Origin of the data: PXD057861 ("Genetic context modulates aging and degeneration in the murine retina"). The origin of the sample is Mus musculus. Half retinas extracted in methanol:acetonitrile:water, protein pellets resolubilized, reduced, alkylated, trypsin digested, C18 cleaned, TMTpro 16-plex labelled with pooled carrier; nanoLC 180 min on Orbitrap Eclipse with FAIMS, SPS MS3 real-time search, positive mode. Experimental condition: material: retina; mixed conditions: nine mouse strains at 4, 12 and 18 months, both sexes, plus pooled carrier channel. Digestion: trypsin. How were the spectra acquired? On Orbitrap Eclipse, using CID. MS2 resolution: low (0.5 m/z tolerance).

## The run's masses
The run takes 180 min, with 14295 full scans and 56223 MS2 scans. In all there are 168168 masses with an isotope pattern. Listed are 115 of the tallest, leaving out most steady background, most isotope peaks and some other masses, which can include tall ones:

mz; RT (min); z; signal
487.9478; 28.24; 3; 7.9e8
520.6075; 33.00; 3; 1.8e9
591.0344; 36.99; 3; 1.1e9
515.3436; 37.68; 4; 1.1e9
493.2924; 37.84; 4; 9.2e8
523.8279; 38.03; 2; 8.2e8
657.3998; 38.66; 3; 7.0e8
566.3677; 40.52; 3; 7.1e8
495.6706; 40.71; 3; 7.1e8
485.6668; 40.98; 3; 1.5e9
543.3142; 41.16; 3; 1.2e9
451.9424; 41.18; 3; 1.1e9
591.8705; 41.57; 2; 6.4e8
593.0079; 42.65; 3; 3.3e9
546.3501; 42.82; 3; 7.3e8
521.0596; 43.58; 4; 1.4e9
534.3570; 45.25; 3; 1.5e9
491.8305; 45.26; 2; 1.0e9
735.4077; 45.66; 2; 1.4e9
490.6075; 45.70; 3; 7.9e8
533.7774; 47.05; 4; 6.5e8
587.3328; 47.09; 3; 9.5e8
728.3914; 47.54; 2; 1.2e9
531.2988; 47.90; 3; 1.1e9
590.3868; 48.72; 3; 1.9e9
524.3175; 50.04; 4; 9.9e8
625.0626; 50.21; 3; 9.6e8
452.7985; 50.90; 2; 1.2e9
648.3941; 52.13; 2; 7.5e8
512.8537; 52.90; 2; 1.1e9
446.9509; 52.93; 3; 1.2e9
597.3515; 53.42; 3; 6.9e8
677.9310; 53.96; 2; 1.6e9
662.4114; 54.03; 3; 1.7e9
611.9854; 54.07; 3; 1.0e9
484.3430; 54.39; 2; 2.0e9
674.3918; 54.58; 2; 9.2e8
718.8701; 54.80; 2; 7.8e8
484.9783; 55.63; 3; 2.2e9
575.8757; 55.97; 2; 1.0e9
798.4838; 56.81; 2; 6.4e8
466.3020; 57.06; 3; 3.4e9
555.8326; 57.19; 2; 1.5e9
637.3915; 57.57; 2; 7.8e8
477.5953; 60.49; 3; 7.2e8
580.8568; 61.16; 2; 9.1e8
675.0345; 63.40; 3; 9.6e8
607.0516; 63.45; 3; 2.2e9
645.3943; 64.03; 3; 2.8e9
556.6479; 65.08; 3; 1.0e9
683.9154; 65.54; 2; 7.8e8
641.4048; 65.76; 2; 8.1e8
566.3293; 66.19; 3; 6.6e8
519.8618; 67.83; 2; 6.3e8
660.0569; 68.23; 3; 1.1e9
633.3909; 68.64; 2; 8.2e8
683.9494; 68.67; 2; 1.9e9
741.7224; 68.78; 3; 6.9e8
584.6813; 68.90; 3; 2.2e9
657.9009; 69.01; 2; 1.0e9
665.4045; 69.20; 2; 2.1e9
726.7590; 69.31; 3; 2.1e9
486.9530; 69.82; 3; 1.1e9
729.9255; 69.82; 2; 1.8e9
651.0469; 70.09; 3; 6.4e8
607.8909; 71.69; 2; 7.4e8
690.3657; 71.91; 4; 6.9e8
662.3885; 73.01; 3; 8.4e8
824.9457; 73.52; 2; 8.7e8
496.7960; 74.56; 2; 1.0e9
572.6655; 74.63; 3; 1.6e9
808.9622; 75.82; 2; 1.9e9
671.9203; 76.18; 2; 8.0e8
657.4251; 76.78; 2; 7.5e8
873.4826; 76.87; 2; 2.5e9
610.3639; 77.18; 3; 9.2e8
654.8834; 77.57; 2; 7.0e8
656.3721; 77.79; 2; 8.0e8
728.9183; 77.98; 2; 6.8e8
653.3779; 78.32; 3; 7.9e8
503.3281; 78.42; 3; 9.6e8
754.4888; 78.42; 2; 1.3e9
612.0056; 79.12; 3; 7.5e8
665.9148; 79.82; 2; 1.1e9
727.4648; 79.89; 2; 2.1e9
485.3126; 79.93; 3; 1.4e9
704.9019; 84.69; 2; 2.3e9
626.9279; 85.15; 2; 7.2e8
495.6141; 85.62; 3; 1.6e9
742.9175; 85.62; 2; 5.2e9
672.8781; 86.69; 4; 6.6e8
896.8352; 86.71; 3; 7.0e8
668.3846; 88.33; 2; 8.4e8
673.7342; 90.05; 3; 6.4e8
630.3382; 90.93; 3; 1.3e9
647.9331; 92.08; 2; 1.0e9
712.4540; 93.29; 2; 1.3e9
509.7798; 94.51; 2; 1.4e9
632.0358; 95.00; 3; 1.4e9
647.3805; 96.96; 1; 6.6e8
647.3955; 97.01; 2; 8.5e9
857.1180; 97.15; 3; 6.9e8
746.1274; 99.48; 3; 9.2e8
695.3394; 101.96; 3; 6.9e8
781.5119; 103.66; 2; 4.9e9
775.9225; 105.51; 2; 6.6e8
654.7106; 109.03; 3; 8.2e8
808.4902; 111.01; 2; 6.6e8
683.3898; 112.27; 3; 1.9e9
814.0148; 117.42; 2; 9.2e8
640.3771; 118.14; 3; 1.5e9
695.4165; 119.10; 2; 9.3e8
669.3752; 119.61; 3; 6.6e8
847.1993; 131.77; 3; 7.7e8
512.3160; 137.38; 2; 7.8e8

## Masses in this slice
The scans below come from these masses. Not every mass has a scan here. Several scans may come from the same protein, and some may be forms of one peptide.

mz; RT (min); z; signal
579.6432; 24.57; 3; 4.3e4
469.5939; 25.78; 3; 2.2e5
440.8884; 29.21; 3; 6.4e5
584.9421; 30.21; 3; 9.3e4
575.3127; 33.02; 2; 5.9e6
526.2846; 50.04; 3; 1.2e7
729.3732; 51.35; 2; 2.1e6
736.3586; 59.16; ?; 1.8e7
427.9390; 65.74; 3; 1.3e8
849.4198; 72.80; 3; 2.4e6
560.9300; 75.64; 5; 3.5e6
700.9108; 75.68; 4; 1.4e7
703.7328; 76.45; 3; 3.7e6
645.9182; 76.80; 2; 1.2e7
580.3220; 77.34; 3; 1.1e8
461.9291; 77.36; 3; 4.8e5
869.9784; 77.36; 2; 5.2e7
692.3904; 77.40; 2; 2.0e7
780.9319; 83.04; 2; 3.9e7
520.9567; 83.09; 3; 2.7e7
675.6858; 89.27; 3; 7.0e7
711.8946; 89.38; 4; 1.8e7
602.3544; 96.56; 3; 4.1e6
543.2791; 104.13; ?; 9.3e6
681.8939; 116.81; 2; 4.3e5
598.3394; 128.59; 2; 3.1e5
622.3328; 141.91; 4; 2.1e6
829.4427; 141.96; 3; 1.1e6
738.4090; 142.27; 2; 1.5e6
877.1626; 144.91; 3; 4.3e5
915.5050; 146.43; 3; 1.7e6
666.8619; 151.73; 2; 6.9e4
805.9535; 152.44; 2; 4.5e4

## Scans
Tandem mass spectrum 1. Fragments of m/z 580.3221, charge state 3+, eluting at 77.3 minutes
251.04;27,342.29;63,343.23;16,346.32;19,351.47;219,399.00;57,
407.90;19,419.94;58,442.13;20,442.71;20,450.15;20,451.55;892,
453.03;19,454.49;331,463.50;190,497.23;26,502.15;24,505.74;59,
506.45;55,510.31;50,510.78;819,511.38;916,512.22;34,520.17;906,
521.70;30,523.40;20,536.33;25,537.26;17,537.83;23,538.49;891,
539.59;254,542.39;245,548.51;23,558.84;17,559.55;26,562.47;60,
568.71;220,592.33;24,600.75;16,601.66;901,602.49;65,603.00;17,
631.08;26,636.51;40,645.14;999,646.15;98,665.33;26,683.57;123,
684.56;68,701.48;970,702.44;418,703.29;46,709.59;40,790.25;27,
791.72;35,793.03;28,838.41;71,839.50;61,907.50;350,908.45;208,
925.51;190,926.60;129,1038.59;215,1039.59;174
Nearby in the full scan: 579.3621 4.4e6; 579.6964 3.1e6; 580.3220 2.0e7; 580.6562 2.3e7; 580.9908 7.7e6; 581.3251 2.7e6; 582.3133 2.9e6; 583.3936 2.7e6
Sequence: [+304.2071]-QEFESIYSK[+304.2071] 99%
Protein: Recoverin (Rcvrn, P34057)
What each peak is:
y2	538.49
y3	701.48
y3 2+	351.47
y5 2+	451.55
b2	562.47
b4	838.41
b4 2+	419.94
b5	925.51
b5 2+	463.50
b6	1038.59
b6 2+	520.17
b7 2+	601.66
b8 2+	645.14
b5-H2O	907.50
b5-H2O 2+	454.49
b6-H2O 2+	510.78
b7-H2O 2+	592.33
y2 isotope	539.59
y3 isotope	702.44
b5-H2O isotope	908.45
b5 isotope	926.60
b6 isotope	1039.59

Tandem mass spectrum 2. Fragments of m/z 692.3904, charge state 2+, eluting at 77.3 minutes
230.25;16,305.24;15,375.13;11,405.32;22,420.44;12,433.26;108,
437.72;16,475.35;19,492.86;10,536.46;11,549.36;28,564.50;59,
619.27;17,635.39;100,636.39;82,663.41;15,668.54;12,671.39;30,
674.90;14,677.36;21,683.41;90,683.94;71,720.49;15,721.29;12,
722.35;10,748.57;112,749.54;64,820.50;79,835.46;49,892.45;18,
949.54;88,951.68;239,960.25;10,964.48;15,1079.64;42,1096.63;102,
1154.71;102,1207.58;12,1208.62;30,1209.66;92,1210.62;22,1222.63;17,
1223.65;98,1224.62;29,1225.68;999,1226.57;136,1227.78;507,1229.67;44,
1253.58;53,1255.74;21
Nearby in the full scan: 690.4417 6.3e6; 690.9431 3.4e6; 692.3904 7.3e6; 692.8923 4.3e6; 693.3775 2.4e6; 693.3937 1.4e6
Sequence: [+304.2071]-QMAISGGFIR 99%
Protein: Synaptosomal-associated protein 25 (Snap25, P60879)
What each peak is:
y5	549.36
y6	636.39
y8	820.50
y9	951.68
b1	433.26
b2	564.50
b3	635.39
b4	748.57
b5	835.46
b7	949.54
b8	1096.63
b9	1209.66
b8-NH3	1079.64
a1	405.32
p-H2O 2+	683.41
b9 isotope	1210.62

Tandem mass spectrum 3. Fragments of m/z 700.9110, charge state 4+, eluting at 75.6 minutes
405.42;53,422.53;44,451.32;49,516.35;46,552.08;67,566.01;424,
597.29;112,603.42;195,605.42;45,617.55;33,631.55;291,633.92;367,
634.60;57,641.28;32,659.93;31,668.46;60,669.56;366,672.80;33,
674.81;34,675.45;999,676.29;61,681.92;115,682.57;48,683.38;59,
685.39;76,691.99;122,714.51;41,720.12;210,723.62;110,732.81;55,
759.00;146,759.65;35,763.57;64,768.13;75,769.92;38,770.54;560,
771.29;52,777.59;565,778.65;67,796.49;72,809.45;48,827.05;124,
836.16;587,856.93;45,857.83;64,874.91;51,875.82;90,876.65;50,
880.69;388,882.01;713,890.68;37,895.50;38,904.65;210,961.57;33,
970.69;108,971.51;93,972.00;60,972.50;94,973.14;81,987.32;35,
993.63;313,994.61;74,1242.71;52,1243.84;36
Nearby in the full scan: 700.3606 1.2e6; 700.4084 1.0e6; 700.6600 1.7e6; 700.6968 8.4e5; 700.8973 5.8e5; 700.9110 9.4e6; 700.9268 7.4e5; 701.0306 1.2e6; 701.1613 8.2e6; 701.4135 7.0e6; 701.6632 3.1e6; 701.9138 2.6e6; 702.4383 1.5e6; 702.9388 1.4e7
Sequence: [+304.2071]-EYVIALHMTTAGK[+304.2071]PTQK[+304.2071] 99%
Protein: Recoverin (Rcvrn, P34057)
What each peak is:
y1	451.32
y4	777.59
y6 2+	633.92
y7 2+	669.56
y8 2+	720.12
y9 2+	770.54
y10 2+	836.16
y11 2+	904.65
y11 3+	603.42
b2	597.29
b4	809.45
b5	880.69
b6	993.63
b7 2+	566.01
b8 2+	631.55
b9 2+	681.92
b11 2+	768.13
b12 2+	796.49
b13 3+	675.45
y10-H2O 2+	827.05
b10-H2O 2+	723.62
b11-H2O 2+	759.00
a3	668.46
y4 isotope	778.65
b6 isotope	994.61

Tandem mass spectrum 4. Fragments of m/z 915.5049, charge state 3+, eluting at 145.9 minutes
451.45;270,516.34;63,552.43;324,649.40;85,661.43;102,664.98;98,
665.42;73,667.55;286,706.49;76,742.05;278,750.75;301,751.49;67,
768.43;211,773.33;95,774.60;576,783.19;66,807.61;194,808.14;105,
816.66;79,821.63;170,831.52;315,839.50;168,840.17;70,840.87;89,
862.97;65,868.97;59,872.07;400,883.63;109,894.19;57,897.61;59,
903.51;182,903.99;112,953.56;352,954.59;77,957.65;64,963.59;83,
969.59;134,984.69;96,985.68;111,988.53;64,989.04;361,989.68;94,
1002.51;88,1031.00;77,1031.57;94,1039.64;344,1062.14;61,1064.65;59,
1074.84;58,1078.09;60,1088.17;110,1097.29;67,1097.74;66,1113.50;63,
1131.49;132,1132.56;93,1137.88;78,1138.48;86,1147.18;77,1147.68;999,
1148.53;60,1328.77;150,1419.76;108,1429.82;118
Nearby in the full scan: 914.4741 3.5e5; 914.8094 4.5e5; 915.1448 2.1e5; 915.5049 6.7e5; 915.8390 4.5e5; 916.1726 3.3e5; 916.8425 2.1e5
Sequence: [+304.2071]-DGLALGPGPFVTALEYATDTK[+304.2071] 99%
Protein: Haloacid dehalogenase-like hydrolase domain-containing protein 2 (Hdhd2, Q3UGR5)
What each peak is:
y1	451.45
y2	552.43
y3	667.55
y4	768.43
y5	839.50
y6	1002.51
y7	1131.49
y18 2+	1078.09
b4	661.43
b5	774.60
b6	831.52
b8	985.68
b11	1328.77
b11 2+	664.98
b12	1429.82
b13 2+	750.75
b14 2+	807.61
b15 2+	872.07
b16 2+	953.56
b17 2+	989.04
b18 2+	1039.64
b19 2+	1097.29
b20 2+	1147.68
y3-H2O	649.40
b9-H2O	1064.65
b12-H2O 2+	706.49
b13-H2O 2+	742.05
b15-H2O 2+	862.97
b19-H2O 2+	1088.17
y7 isotope	1132.56

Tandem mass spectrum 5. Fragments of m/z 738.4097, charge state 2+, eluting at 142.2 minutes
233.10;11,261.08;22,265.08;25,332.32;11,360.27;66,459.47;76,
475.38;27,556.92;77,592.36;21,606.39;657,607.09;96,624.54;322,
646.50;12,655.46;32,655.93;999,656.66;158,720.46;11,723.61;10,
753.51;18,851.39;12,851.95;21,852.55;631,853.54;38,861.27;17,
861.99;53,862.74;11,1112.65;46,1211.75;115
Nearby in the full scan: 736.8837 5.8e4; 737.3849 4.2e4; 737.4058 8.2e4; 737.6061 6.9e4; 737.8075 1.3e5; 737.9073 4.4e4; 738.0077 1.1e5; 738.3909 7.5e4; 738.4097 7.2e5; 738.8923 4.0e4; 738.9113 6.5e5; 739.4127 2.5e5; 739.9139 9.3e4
Sequence: [+304.2071]-TAEFVPYVVF 99%
Protein: MAGUK p55 subfamily member 2 (Mpp2, Q9WV34)
What each peak is:
y2	265.08
y5	624.54
b3	606.39
b4	753.51
b5	852.55
b7	1112.65
b8	1211.75
b2-H2O	459.47
b5 isotope	853.54

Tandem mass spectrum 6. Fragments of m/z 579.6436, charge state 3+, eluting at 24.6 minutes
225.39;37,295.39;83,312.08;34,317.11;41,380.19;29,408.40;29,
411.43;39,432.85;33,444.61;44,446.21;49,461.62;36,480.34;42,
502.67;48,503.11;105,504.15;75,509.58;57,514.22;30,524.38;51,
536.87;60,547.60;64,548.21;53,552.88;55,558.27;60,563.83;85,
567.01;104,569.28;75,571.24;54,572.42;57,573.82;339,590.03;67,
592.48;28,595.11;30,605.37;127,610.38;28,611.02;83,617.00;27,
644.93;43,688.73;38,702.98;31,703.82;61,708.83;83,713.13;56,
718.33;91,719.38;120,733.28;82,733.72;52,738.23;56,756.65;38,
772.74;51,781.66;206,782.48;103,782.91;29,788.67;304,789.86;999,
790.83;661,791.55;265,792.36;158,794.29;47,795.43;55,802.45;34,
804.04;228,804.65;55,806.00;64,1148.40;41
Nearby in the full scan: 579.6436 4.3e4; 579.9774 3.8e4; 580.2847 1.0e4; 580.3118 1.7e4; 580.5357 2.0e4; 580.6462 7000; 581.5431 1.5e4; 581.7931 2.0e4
Sequence: [+304.2071]-RQVQGMQSSQQR 99%
Protein: V-type proton ATPase subunit G 2 (Atp6v1g2, Q9WTT4)
What each peak is:
y5	605.37
y6	733.28
y7 2+	432.85
y10	1148.40
b2 2+	295.39
b6 2+	503.11
b7 2+	567.01
b8 2+	610.38
b10 2+	718.33
b11 2+	781.66
b2-NH3	572.42
b10-H2O 2+	708.83
p-H2O 3+	573.82

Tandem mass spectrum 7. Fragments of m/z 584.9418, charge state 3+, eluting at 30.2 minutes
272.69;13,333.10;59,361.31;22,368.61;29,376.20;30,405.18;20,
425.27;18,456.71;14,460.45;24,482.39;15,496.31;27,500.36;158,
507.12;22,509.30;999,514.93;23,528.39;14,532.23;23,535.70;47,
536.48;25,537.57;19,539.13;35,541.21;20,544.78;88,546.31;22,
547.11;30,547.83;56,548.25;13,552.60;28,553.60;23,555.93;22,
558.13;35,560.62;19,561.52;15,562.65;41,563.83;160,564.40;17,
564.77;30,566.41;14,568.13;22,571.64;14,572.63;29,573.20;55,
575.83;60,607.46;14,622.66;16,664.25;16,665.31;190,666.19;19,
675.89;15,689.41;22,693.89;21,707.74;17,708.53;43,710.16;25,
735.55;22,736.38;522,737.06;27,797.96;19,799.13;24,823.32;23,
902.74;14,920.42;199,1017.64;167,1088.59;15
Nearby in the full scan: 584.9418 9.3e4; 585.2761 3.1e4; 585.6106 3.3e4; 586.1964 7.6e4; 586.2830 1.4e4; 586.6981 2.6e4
Sequence: [+304.2071]-AC[+57.0215]EAPPTC[+57.0215]HSYR 99%
Protein: Thrombospondin type-1 domain-containing protein 7A (Thsd7a, Q69ZU6)
What each peak is:
y6	823.32
y7	920.42
y8	1017.64
y8 2+	509.30
y9 2+	544.78
y11 2+	689.41
b1	376.20
b3	665.31
b4	736.38
y8-H2O 2+	500.36
b3 isotope	666.19

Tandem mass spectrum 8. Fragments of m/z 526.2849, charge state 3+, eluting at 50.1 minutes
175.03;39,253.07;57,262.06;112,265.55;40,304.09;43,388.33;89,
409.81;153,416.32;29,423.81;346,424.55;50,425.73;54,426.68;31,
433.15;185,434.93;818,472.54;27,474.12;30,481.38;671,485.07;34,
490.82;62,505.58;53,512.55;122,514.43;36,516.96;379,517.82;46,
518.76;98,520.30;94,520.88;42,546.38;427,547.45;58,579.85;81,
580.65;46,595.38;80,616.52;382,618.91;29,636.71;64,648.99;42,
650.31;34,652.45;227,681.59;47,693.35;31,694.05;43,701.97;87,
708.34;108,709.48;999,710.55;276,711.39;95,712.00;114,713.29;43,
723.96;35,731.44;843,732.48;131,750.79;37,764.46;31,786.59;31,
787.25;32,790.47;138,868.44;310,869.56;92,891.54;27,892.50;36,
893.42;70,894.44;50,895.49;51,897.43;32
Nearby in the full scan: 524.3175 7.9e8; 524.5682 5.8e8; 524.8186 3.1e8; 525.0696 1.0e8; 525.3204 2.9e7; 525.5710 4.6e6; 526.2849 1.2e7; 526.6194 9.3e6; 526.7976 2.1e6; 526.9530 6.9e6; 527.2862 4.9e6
Sequence: [+304.2071]-QLYHDVENVR 99%
Protein: ELMO domain-containing protein 2 (Elmod2, Q8BGF6)
What each peak is:
y3	388.33
y5	616.52
y6	731.44
y7	868.44
y7 2+	434.93
b2	546.38
b3	709.48
b4 2+	423.81
b5 2+	481.38
b7 2+	595.38
b8 2+	652.45
b9 2+	701.97
p-H2O 3+	520.30
b2 isotope	547.45
b3 isotope	710.55
y6 isotope	732.48
y7 isotope	869.56

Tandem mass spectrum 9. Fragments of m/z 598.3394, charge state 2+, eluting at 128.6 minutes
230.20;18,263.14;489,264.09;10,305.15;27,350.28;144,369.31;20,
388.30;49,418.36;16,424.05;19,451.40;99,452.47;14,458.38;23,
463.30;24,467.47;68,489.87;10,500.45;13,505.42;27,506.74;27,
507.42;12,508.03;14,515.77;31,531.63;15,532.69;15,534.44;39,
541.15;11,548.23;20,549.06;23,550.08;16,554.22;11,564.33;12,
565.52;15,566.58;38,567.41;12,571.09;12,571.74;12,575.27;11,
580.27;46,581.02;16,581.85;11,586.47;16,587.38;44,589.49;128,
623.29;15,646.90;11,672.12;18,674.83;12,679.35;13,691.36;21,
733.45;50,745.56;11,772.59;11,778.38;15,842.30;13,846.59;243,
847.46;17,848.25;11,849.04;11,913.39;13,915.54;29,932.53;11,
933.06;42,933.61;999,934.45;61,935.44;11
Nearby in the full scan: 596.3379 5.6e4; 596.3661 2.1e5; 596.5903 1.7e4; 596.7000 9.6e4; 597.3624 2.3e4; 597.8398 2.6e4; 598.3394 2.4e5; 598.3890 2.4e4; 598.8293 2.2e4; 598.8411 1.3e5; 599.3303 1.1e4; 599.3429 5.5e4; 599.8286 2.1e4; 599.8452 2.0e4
Sequence: [+304.2071]-ISPMLSPF 98%
Protein: BRISC and BRCA1-A complex member 2 (Babam2, Q8K3W0)
What each peak is:
y2	263.14
y3	350.28
y4	463.30
y6	691.36
b2	505.42
b4	733.45
b5	846.59
b6	933.61
b6-H2O	915.54
p-H2O 2+	589.49
b5 isotope	847.46
b6 isotope	934.45

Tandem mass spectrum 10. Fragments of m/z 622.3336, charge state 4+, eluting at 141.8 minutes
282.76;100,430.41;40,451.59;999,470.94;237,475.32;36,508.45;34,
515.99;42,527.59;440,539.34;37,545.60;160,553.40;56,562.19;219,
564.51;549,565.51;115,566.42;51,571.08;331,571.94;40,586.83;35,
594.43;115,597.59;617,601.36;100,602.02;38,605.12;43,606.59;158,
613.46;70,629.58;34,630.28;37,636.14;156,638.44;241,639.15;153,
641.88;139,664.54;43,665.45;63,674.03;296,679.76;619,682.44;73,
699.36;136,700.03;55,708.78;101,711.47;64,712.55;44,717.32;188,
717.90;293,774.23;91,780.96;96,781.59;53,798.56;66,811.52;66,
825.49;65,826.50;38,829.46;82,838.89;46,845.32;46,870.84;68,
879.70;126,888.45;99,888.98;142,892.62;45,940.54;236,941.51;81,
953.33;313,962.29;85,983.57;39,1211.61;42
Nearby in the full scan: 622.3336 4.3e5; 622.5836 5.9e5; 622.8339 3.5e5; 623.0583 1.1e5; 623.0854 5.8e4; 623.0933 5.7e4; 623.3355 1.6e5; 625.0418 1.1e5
Sequence: [+304.2071]-FTEEELSAWYQSFLK[+304.2071] 99%
Protein: Recoverin (Rcvrn, P34057)
What each peak is:
y1	451.59
y2	564.51
y2 2+	282.76
y3	711.47
y4	798.56
y6 2+	545.60
y7 2+	638.44
y8 2+	674.03
y9 2+	717.32
y10 2+	774.23
b2	553.40
b3	682.44
b4	811.52
b5	940.54
b5 2+	470.94
b6 2+	527.59
b7 2+	571.08
b8	1211.61
b8 2+	606.59
b9 2+	699.36
b10 2+	780.96
b12 2+	888.45
b13 2+	962.29
b3-H2O	664.54
b8-H2O 2+	597.59
b12-H2O 2+	879.70
b13-H2O 2+	953.33
y2 isotope	565.51
b5 isotope	941.51

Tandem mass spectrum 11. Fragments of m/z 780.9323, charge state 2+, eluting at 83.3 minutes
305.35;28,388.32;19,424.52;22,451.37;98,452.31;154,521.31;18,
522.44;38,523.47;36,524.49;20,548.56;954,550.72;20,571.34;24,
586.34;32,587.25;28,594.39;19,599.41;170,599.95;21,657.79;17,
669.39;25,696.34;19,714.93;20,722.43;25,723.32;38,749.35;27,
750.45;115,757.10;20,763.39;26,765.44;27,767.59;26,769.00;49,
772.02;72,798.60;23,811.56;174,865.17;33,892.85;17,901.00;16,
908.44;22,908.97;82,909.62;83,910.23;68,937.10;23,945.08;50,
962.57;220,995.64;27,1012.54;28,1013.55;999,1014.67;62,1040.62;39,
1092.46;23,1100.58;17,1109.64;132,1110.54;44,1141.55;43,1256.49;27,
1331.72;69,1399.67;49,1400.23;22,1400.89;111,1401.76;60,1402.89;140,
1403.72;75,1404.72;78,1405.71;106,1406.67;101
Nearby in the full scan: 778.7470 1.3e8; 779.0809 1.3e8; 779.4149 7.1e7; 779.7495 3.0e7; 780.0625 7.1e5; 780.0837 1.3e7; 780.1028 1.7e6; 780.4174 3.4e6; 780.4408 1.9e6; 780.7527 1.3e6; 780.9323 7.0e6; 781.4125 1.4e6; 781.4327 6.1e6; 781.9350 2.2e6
Sequence: [+304.2071]-FFPDSDPK[+304.2071] 99%
Protein: Recoverin (Rcvrn, P34057)
What each peak is:
y1	451.37
y2	548.56
y4	750.45
y6	962.57
y7	1109.64
b1	452.31
b2	599.41
b4	811.56
b6	1013.55
b6-H2O	995.64
a2	571.34
p-H2O 2+	772.02
b6 isotope	1014.67

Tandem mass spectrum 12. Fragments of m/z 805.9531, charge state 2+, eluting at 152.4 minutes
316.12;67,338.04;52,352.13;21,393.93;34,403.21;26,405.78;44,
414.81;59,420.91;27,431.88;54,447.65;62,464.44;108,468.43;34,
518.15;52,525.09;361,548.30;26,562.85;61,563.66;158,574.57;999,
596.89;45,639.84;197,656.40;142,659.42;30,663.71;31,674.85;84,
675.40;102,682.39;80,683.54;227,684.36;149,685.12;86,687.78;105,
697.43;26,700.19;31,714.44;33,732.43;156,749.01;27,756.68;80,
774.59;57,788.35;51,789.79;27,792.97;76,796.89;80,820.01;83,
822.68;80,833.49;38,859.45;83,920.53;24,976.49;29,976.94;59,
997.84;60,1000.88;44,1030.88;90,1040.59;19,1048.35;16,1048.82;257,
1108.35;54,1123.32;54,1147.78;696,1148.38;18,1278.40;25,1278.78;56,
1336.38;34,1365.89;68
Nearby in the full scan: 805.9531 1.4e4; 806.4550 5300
Sequence: [+304.2071]-TTSDLLLVMSNL 99%
Protein: UTP--glucose-1-phosphate uridylyltransferase (Ugp2, Q91ZJ5)
What each peak is:
y4	464.44
y5	563.66
y7	789.79
b5	822.68
b7	1048.82
b8	1147.78
b9	1278.78
b10	1365.89
b7-H2O	1030.88
p-H2O 2+	796.89

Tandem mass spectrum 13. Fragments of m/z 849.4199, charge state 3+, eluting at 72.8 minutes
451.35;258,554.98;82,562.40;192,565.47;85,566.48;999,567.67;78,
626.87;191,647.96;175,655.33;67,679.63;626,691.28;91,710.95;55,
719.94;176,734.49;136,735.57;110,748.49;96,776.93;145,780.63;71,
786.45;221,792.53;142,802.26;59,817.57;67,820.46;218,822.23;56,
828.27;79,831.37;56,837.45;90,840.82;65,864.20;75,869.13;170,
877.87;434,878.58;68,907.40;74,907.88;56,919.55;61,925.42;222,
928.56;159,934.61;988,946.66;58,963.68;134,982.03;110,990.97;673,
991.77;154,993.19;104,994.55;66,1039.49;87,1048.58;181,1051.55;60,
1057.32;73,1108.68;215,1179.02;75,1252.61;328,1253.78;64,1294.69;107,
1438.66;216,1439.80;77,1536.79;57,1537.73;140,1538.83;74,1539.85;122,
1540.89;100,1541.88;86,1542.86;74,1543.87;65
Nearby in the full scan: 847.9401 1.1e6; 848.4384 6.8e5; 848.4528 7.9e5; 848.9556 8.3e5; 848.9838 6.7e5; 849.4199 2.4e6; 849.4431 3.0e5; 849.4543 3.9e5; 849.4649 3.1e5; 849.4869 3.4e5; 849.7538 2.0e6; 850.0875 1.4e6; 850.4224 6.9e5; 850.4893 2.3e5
Sequence: [+42.0106]-M[+15.9949]DQEEEK[+304.2071]GEGGSDLLDK[+304.2071] 99%
Protein: Purkinje cell protein 2 (L7) (Pcp2, A8IK50)
What each peak is:
y1	451.35
y2	566.48
y3	679.63
y4	792.53
y6	994.55
y7	1051.55
y8	1108.68
y8 2+	554.98
y10	1294.69
y10 2+	647.96
y11 2+	864.20
y12 2+	928.56
y13 2+	993.19
y16 2+	1179.02
y16 3+	786.45
b5	691.28
b7	1252.61
b7 2+	626.87
b8 2+	655.33
b9	1438.66
b9 2+	719.94
b10 2+	748.49
b11 2+	776.93
b13 2+	877.87
b14 2+	934.61
b15 2+	990.97
y12-H2O 2+	919.55
b6-H2O	802.26
b9-H2O 2+	710.95
b13-H2O 2+	869.13
b14-H2O 2+	925.42
b15-H2O 2+	982.03
b16-H2O 2+	1039.49
b12 2+ or b6	820.46
b16 2+ or y14-H2O 2+	1048.58
y2 isotope	567.67
b7 isotope	1253.78
b9 isotope	1439.80

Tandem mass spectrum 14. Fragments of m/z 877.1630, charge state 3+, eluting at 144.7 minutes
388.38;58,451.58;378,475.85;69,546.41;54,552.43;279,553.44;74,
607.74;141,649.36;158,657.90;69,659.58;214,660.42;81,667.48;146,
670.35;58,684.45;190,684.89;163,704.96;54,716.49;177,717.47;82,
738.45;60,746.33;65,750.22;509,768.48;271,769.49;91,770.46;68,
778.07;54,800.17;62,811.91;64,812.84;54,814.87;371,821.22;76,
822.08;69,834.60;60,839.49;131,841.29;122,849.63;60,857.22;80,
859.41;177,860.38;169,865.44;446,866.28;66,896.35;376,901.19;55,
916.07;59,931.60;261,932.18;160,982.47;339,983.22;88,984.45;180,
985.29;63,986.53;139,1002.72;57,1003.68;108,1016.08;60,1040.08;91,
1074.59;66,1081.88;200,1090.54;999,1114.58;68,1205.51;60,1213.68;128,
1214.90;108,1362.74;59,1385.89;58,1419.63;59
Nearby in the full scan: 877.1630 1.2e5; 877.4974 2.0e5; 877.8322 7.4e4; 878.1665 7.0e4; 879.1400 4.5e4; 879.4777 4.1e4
Compared with scan 4, this peptide measures about 115.03 Da lighter. Shared peaks include scan 4's y1, y2, y3, y4, y5 and y6. Moved by the same mass, divided by the ion's charge: that scan's b4 to 546.41 (b3 here), b5 to 659.58 (b4 here), b6 to 716.49 (b5 here), b11 to 1213.68 (b10 here), b11 2+ to 607.74 (b10 2+ here).
Sequence: [+304.2071]-GLALGPGPFVTALEYATDTK[+304.2071] 99%
Protein: Haloacid dehalogenase-like hydrolase domain-containing protein 2 (Hdhd2, Q3UGR5)
What each peak is:
y1	451.58
y2	552.43
y3	667.48
y4	768.48
y5	839.49
y6	1002.72
b3	546.41
b4	659.58
b5	716.49
b10	1213.68
b10 2+	607.74
b11 2+	657.90
b12	1385.89
b13 2+	750.22
b14 2+	814.87
b15 2+	896.35
b16 2+	931.60
b17 2+	982.47
b19 2+	1090.54
b12-H2O 2+	684.45
y2 isotope	553.44
b4 isotope	660.42
b5 isotope	717.47
y4 isotope	769.49

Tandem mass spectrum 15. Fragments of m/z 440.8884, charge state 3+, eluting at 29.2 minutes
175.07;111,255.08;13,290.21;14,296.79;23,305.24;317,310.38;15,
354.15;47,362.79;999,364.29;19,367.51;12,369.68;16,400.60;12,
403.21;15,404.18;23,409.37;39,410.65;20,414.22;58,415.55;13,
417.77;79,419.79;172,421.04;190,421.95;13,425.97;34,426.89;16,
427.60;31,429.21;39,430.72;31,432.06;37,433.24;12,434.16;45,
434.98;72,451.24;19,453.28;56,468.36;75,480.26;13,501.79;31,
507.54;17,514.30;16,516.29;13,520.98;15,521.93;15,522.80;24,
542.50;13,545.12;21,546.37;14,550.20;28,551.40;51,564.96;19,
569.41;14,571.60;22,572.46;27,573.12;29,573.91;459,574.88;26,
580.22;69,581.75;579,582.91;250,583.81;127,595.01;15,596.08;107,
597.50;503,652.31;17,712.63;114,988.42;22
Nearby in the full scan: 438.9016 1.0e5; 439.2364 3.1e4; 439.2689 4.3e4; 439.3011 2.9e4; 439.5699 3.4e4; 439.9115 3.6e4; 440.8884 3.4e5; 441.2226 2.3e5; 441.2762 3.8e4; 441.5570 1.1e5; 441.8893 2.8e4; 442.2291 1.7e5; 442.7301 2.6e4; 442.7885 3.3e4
Sequence: [+304.2071]-YEDRYDR 99%
Protein: Eukaryotic translation initiation factor 4B (Eif4b, Q8BGD9)
What each peak is:
y1	175.07
y3	453.28
y4 2+	305.24
y5 2+	362.79
y6 2+	427.60
b1	468.36
b2	597.50
b3	712.63
b6 2+	573.91
b4-H2O 2+	425.97

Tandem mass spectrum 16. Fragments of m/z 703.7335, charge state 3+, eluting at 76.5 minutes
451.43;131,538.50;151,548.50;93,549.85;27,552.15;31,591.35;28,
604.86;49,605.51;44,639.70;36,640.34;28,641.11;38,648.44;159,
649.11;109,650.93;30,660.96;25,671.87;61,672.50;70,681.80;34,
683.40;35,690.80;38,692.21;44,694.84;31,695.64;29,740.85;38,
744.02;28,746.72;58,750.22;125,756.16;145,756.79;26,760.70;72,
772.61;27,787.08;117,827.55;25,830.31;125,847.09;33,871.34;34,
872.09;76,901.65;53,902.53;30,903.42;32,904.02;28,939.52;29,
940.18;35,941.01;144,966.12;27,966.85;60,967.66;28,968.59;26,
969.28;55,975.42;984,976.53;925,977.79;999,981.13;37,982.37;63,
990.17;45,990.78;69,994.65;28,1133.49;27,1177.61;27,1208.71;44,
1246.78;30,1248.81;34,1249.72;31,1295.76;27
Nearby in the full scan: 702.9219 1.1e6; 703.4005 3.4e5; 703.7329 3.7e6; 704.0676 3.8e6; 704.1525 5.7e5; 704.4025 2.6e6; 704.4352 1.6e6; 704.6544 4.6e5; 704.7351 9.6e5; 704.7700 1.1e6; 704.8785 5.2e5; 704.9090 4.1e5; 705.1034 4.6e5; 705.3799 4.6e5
Against scan 1, this peptide measures about 370.23 Da heavier. The peaks in common include scan 1's y2. Shifted by that mass, divided by the ion's charge: that scan's b4 to 1208.71 (b7 here), b5 to 1295.76 (b8 here), b5 2+ to 648.44 (b8 2+ here), b8 2+ to 830.31 (b11 2+ here).
Sequence: [+304.2071]-ITRQEFESIYSK[+304.2071] 90%
Protein: Recoverin (Rcvrn, P34057)
What each peak is:
y1	451.43
y2	538.50
y5	901.65
y7	1177.61
b7	1208.71
b8	1295.76
b8 2+	648.44
b11 2+	830.31
y5 isotope	902.53

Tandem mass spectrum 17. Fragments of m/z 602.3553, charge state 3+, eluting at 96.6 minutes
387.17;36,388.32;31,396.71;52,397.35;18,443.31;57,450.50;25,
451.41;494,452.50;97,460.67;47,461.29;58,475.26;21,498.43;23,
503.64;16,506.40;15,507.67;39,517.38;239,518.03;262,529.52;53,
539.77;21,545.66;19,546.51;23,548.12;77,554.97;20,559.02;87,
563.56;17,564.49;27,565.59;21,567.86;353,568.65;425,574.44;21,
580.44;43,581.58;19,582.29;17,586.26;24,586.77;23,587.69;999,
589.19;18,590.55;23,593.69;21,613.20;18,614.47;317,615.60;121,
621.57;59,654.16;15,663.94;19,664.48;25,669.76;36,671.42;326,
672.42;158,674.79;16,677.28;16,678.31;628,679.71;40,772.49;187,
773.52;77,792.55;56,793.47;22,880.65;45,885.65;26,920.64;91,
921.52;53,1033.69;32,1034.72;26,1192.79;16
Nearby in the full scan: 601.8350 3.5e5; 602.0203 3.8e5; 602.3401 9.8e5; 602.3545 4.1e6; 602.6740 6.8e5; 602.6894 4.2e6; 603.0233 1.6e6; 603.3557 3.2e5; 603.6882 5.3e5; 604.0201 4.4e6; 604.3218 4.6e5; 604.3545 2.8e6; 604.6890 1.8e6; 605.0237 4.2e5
Sequence: [+304.2071]-TC[+57.0215]LLQITGYK[+304.2071] 99%
Protein: ELMO domain-containing protein 2 (Elmod2, Q8BGF6)
What each peak is:
y1	451.41
y2	614.47
y3	671.42
y4	772.49
y5	885.65
y5 2+	443.31
b4	792.55
b5	920.64
b6	1033.69
b6 2+	517.38
b7 2+	567.86
b9 2+	678.31
b7-H2O 2+	559.02
b8-H2O 2+	587.69
y1 isotope	452.50
y2 isotope	615.60
y3 isotope	672.42
y4 isotope	773.52
b4 isotope	793.47
b5 isotope	921.52
b6 isotope	1034.72

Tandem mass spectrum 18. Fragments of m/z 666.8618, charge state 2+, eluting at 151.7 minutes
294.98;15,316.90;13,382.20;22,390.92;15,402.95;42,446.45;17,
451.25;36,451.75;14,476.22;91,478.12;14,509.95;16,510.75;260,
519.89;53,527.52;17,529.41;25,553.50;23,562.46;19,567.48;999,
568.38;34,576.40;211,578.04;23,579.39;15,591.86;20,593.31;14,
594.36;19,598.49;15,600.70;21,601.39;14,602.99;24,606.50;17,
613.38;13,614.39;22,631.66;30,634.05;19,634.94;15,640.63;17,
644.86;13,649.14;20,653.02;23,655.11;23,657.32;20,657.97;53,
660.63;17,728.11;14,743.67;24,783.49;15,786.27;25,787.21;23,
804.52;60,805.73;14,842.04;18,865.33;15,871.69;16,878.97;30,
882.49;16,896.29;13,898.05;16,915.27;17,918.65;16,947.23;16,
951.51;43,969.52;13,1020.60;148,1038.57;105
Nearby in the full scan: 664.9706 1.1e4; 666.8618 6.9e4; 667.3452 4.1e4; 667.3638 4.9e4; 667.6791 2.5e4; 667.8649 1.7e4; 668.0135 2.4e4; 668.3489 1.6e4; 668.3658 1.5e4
Sequence: [+304.2071]-LEWAFSLY 90%
Protein: Recoverin (Rcvrn, P34057)
What each peak is:
y3	382.20
b4	804.52
b5	951.51
b6	1038.57
b6-H2O	1020.60
p-H2O 2+	657.97

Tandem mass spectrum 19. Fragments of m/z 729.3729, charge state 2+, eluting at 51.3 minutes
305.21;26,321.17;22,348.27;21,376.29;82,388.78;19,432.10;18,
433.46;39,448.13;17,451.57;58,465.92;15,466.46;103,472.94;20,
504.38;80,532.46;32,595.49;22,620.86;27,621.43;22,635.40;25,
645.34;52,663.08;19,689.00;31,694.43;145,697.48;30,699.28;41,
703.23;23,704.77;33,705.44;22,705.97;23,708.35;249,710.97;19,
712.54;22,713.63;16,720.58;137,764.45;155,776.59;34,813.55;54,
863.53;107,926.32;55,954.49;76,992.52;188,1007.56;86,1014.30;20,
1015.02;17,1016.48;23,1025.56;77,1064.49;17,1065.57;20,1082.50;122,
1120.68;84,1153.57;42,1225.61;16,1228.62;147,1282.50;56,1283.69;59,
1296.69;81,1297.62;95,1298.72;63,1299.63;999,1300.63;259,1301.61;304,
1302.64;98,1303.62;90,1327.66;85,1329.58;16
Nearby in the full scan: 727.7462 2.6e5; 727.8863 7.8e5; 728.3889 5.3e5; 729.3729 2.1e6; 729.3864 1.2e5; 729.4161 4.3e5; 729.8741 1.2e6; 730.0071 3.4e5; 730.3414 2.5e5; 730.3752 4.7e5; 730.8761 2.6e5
Sequence: [+304.2071]-AQMEVEQYR 99%
Protein: V-type proton ATPase subunit G 2 (Atp6v1g2, Q9WTT4)
What each peak is:
y3	466.46
y4	595.49
y5	694.43
y7	954.49
y8	1082.50
b1	376.29
b2	504.38
b3	635.40
b4	764.45
b5	863.53
b6	992.52
b7	1120.68
b8	1283.69
y2-NH3	321.17
a1	348.27
p-H2O 2+	720.58

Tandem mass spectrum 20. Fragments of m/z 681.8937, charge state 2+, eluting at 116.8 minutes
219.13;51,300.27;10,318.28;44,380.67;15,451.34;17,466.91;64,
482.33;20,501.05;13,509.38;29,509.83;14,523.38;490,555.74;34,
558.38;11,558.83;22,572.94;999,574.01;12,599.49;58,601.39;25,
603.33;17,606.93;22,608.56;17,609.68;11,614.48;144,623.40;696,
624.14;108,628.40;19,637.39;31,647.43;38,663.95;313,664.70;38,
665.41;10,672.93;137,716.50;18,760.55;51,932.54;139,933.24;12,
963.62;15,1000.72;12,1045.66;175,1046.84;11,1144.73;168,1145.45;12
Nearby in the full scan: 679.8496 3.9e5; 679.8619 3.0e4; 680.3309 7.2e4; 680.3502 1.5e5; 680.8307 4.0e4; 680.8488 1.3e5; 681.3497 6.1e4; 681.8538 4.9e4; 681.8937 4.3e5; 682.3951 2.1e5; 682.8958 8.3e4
Sequence: [+304.2071]-DVQIGDIVTV 99%
Protein: Small ribosomal subunit protein uS17 (Rps11, P62281)
What each peak is:
y2	219.13
y3	318.28
b3	647.43
b4	760.55
b6	932.54
b7	1045.66
b8	1144.73
p-H2O 2+	672.93
b7 isotope	1046.84

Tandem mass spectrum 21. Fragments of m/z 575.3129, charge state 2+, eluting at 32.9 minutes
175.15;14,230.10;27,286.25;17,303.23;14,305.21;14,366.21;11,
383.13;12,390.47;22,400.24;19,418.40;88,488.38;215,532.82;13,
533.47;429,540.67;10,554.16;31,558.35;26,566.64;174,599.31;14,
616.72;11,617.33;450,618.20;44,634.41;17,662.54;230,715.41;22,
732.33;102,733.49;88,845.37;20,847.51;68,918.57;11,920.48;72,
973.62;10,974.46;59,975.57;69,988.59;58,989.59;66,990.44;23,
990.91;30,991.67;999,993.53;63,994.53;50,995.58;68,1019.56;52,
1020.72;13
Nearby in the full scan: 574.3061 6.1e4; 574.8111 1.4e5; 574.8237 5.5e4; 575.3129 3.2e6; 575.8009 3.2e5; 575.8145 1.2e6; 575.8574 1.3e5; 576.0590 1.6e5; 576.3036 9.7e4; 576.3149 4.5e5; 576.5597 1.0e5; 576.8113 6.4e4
Sequence: [+304.2071]-IDEANQR 99%
Protein: Synaptosomal-associated protein 25 (Snap25, P60879)
What each peak is:
y1	175.15
y2	303.23
y4	488.38
y5	617.33
y6	732.33
b1	418.40
b2	533.47
b3	662.54
b4	733.49
b5	847.51
b6	975.57
a1	390.47
a3	634.41
p-H2O 2+	566.64
y5 isotope	618.20

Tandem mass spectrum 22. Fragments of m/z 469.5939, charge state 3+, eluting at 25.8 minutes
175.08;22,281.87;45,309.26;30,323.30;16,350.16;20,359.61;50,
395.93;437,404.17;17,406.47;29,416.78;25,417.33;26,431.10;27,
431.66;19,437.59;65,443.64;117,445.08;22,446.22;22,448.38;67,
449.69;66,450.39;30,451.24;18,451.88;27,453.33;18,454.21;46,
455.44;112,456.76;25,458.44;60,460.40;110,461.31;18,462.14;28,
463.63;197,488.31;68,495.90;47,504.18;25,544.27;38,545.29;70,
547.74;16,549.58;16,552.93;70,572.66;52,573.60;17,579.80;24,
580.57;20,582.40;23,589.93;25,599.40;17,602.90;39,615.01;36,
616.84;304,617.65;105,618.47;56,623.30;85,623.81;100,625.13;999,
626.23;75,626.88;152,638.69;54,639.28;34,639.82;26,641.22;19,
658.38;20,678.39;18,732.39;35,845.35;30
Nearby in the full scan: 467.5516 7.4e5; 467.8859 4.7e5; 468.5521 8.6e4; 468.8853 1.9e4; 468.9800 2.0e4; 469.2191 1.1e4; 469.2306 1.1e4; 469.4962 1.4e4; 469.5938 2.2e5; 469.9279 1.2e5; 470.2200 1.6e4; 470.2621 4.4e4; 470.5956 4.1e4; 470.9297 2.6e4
Relative to scan 21, the neutral mass is about 257.15 Da heavier. The peaks in common include that scan's y1, y4 and y6.
Sequence: [+304.2071]-TRIDEANQR 99%
Protein: Synaptosomal-associated protein 25 (Snap25, P60879)
What each peak is:
y1	175.08
y3	417.33
y4	488.31
y5 2+	309.26
y6	732.39
y7	845.35
b4 2+	395.93
b5 2+	460.40
b6 2+	495.90
b7 2+	552.93
b8 2+	616.84
p-H2O 3+	463.63

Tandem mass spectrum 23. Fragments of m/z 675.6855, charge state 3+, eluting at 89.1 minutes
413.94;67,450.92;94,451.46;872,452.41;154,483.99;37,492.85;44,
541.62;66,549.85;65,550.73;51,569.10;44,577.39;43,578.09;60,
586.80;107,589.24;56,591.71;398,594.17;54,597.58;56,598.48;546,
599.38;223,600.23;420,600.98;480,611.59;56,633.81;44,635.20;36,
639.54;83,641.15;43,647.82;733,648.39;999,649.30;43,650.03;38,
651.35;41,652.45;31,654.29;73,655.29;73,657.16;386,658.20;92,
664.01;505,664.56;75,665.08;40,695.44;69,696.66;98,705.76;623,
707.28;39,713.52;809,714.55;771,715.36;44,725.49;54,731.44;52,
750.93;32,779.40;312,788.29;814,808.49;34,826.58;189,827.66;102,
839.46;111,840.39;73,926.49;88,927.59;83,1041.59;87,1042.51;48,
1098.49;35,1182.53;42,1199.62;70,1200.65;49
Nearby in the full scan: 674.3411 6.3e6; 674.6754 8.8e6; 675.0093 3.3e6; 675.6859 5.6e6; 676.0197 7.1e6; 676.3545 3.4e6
Sequence: [+304.2071]-SFDANSDGTLDFK[+304.2071] 99%
Protein: Recoverin (Rcvrn, P34057)
What each peak is:
y1	451.46
y2	598.48
y3	713.52
y4	826.58
y5	927.59
y6 2+	492.85
b4	725.49
b5	839.46
b6	926.49
b7	1041.59
b8	1098.49
b8 2+	549.85
b9	1199.62
b9 2+	600.23
b10 2+	657.16
b12 2+	788.29
y3-H2O	695.44
b10-H2O 2+	647.82
y1 isotope	452.41
y2 isotope	599.38
y4 isotope	827.66
b5 isotope	840.39
b7 isotope	1042.51
b9 isotope	1200.65

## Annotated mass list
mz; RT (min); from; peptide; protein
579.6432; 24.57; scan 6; [+304.2071]-RQVQGMQSSQQR; Atp6v1g2
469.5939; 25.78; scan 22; [+304.2071]-TRIDEANQR; Snap25
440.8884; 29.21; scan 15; [+304.2071]-YEDRYDR; Eif4b
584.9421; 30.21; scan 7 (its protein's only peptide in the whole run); [+304.2071]-AC[+57.0215]EAPPTC[+57.0215]HSYR; Thsd7a (rests on one peptide)
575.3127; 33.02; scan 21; [+304.2071]-IDEANQR; Snap25
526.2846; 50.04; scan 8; [+304.2071]-QLYHDVENVR; Elmod2
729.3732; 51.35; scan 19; [+304.2071]-AQMEVEQYR; Atp6v1g2
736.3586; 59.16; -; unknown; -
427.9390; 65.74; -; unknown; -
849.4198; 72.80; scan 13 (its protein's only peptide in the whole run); [+42.0106]-M[+15.9949]DQEEEK[+304.2071]GEGGSDLLDK[+304.2071]; Pcp2 (rests on one peptide)
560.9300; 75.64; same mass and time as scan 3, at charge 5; [+304.2071]-EYVIALHMTTAGK[+304.2071]PTQK[+304.2071]; Rcvrn
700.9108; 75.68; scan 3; [+304.2071]-EYVIALHMTTAGK[+304.2071]PTQK[+304.2071]; Rcvrn
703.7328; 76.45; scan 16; [+304.2071]-ITRQEFESIYSK[+304.2071]; Rcvrn
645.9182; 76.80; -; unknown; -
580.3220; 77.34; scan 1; [+304.2071]-QEFESIYSK[+304.2071]; Rcvrn
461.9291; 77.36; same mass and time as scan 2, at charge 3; [+304.2071]-QMAISGGFIR; Snap25
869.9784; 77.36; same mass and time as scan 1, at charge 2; [+304.2071]-QEFESIYSK[+304.2071]; Rcvrn
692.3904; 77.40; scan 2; [+304.2071]-QMAISGGFIR; Snap25
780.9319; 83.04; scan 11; [+304.2071]-FFPDSDPK[+304.2071]; Rcvrn
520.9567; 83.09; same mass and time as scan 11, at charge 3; [+304.2071]-FFPDSDPK[+304.2071]; Rcvrn
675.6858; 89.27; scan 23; [+304.2071]-SFDANSDGTLDFK[+304.2071]; Rcvrn
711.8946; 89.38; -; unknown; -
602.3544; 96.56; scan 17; [+304.2071]-TC[+57.0215]LLQITGYK[+304.2071]; Elmod2
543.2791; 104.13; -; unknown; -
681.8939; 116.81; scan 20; [+304.2071]-DVQIGDIVTV; Rps11
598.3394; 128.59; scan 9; [+304.2071]-ISPMLSPF; Babam2
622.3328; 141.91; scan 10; [+304.2071]-FTEEELSAWYQSFLK[+304.2071]; Rcvrn
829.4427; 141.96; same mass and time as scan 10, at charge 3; [+304.2071]-FTEEELSAWYQSFLK[+304.2071]; Rcvrn
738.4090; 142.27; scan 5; [+304.2071]-TAEFVPYVVF; Mpp2
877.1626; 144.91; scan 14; [+304.2071]-GLALGPGPFVTALEYATDTK[+304.2071]; Hdhd2
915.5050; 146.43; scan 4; [+304.2071]-DGLALGPGPFVTALEYATDTK[+304.2071]; Hdhd2
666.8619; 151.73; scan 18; [+304.2071]-LEWAFSLY; Rcvrn
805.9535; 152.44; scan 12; [+304.2071]-TTSDLLLVMSNL; Ugp2

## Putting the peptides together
- Scans 1, 3, 10, 11, 16, 18 and 23: 7 peptides of Recoverin (Rcvrn, P34057). These scans cover residues 23-37, 44-63 and 72-109 of its 202 residues.
- Scans 2, 21 and 22: 3 peptides of Synaptosomal-associated protein 25 (Snap25, P60879). These scans cover residues 126-135 and 190-198 of its 206 residues.
- Scans 4 and 14: 2 peptides of Haloacid dehalogenase-like hydrolase domain-containing protein 2 (Hdhd2, Q3UGR5). These scans cover residues 153-173 of its 259 residues.
- Scans 6 and 19: 2 peptides of V-type proton ATPase subunit G 2 (Atp6v1g2, Q9WTT4). These scans cover residues 40-48 and 79-90 of its 118 residues.
- Scans 8 and 17: 2 peptides of ELMO domain-containing protein 2 (Elmod2, Q8BGF6). These scans cover residues 97-116 of its 293 residues.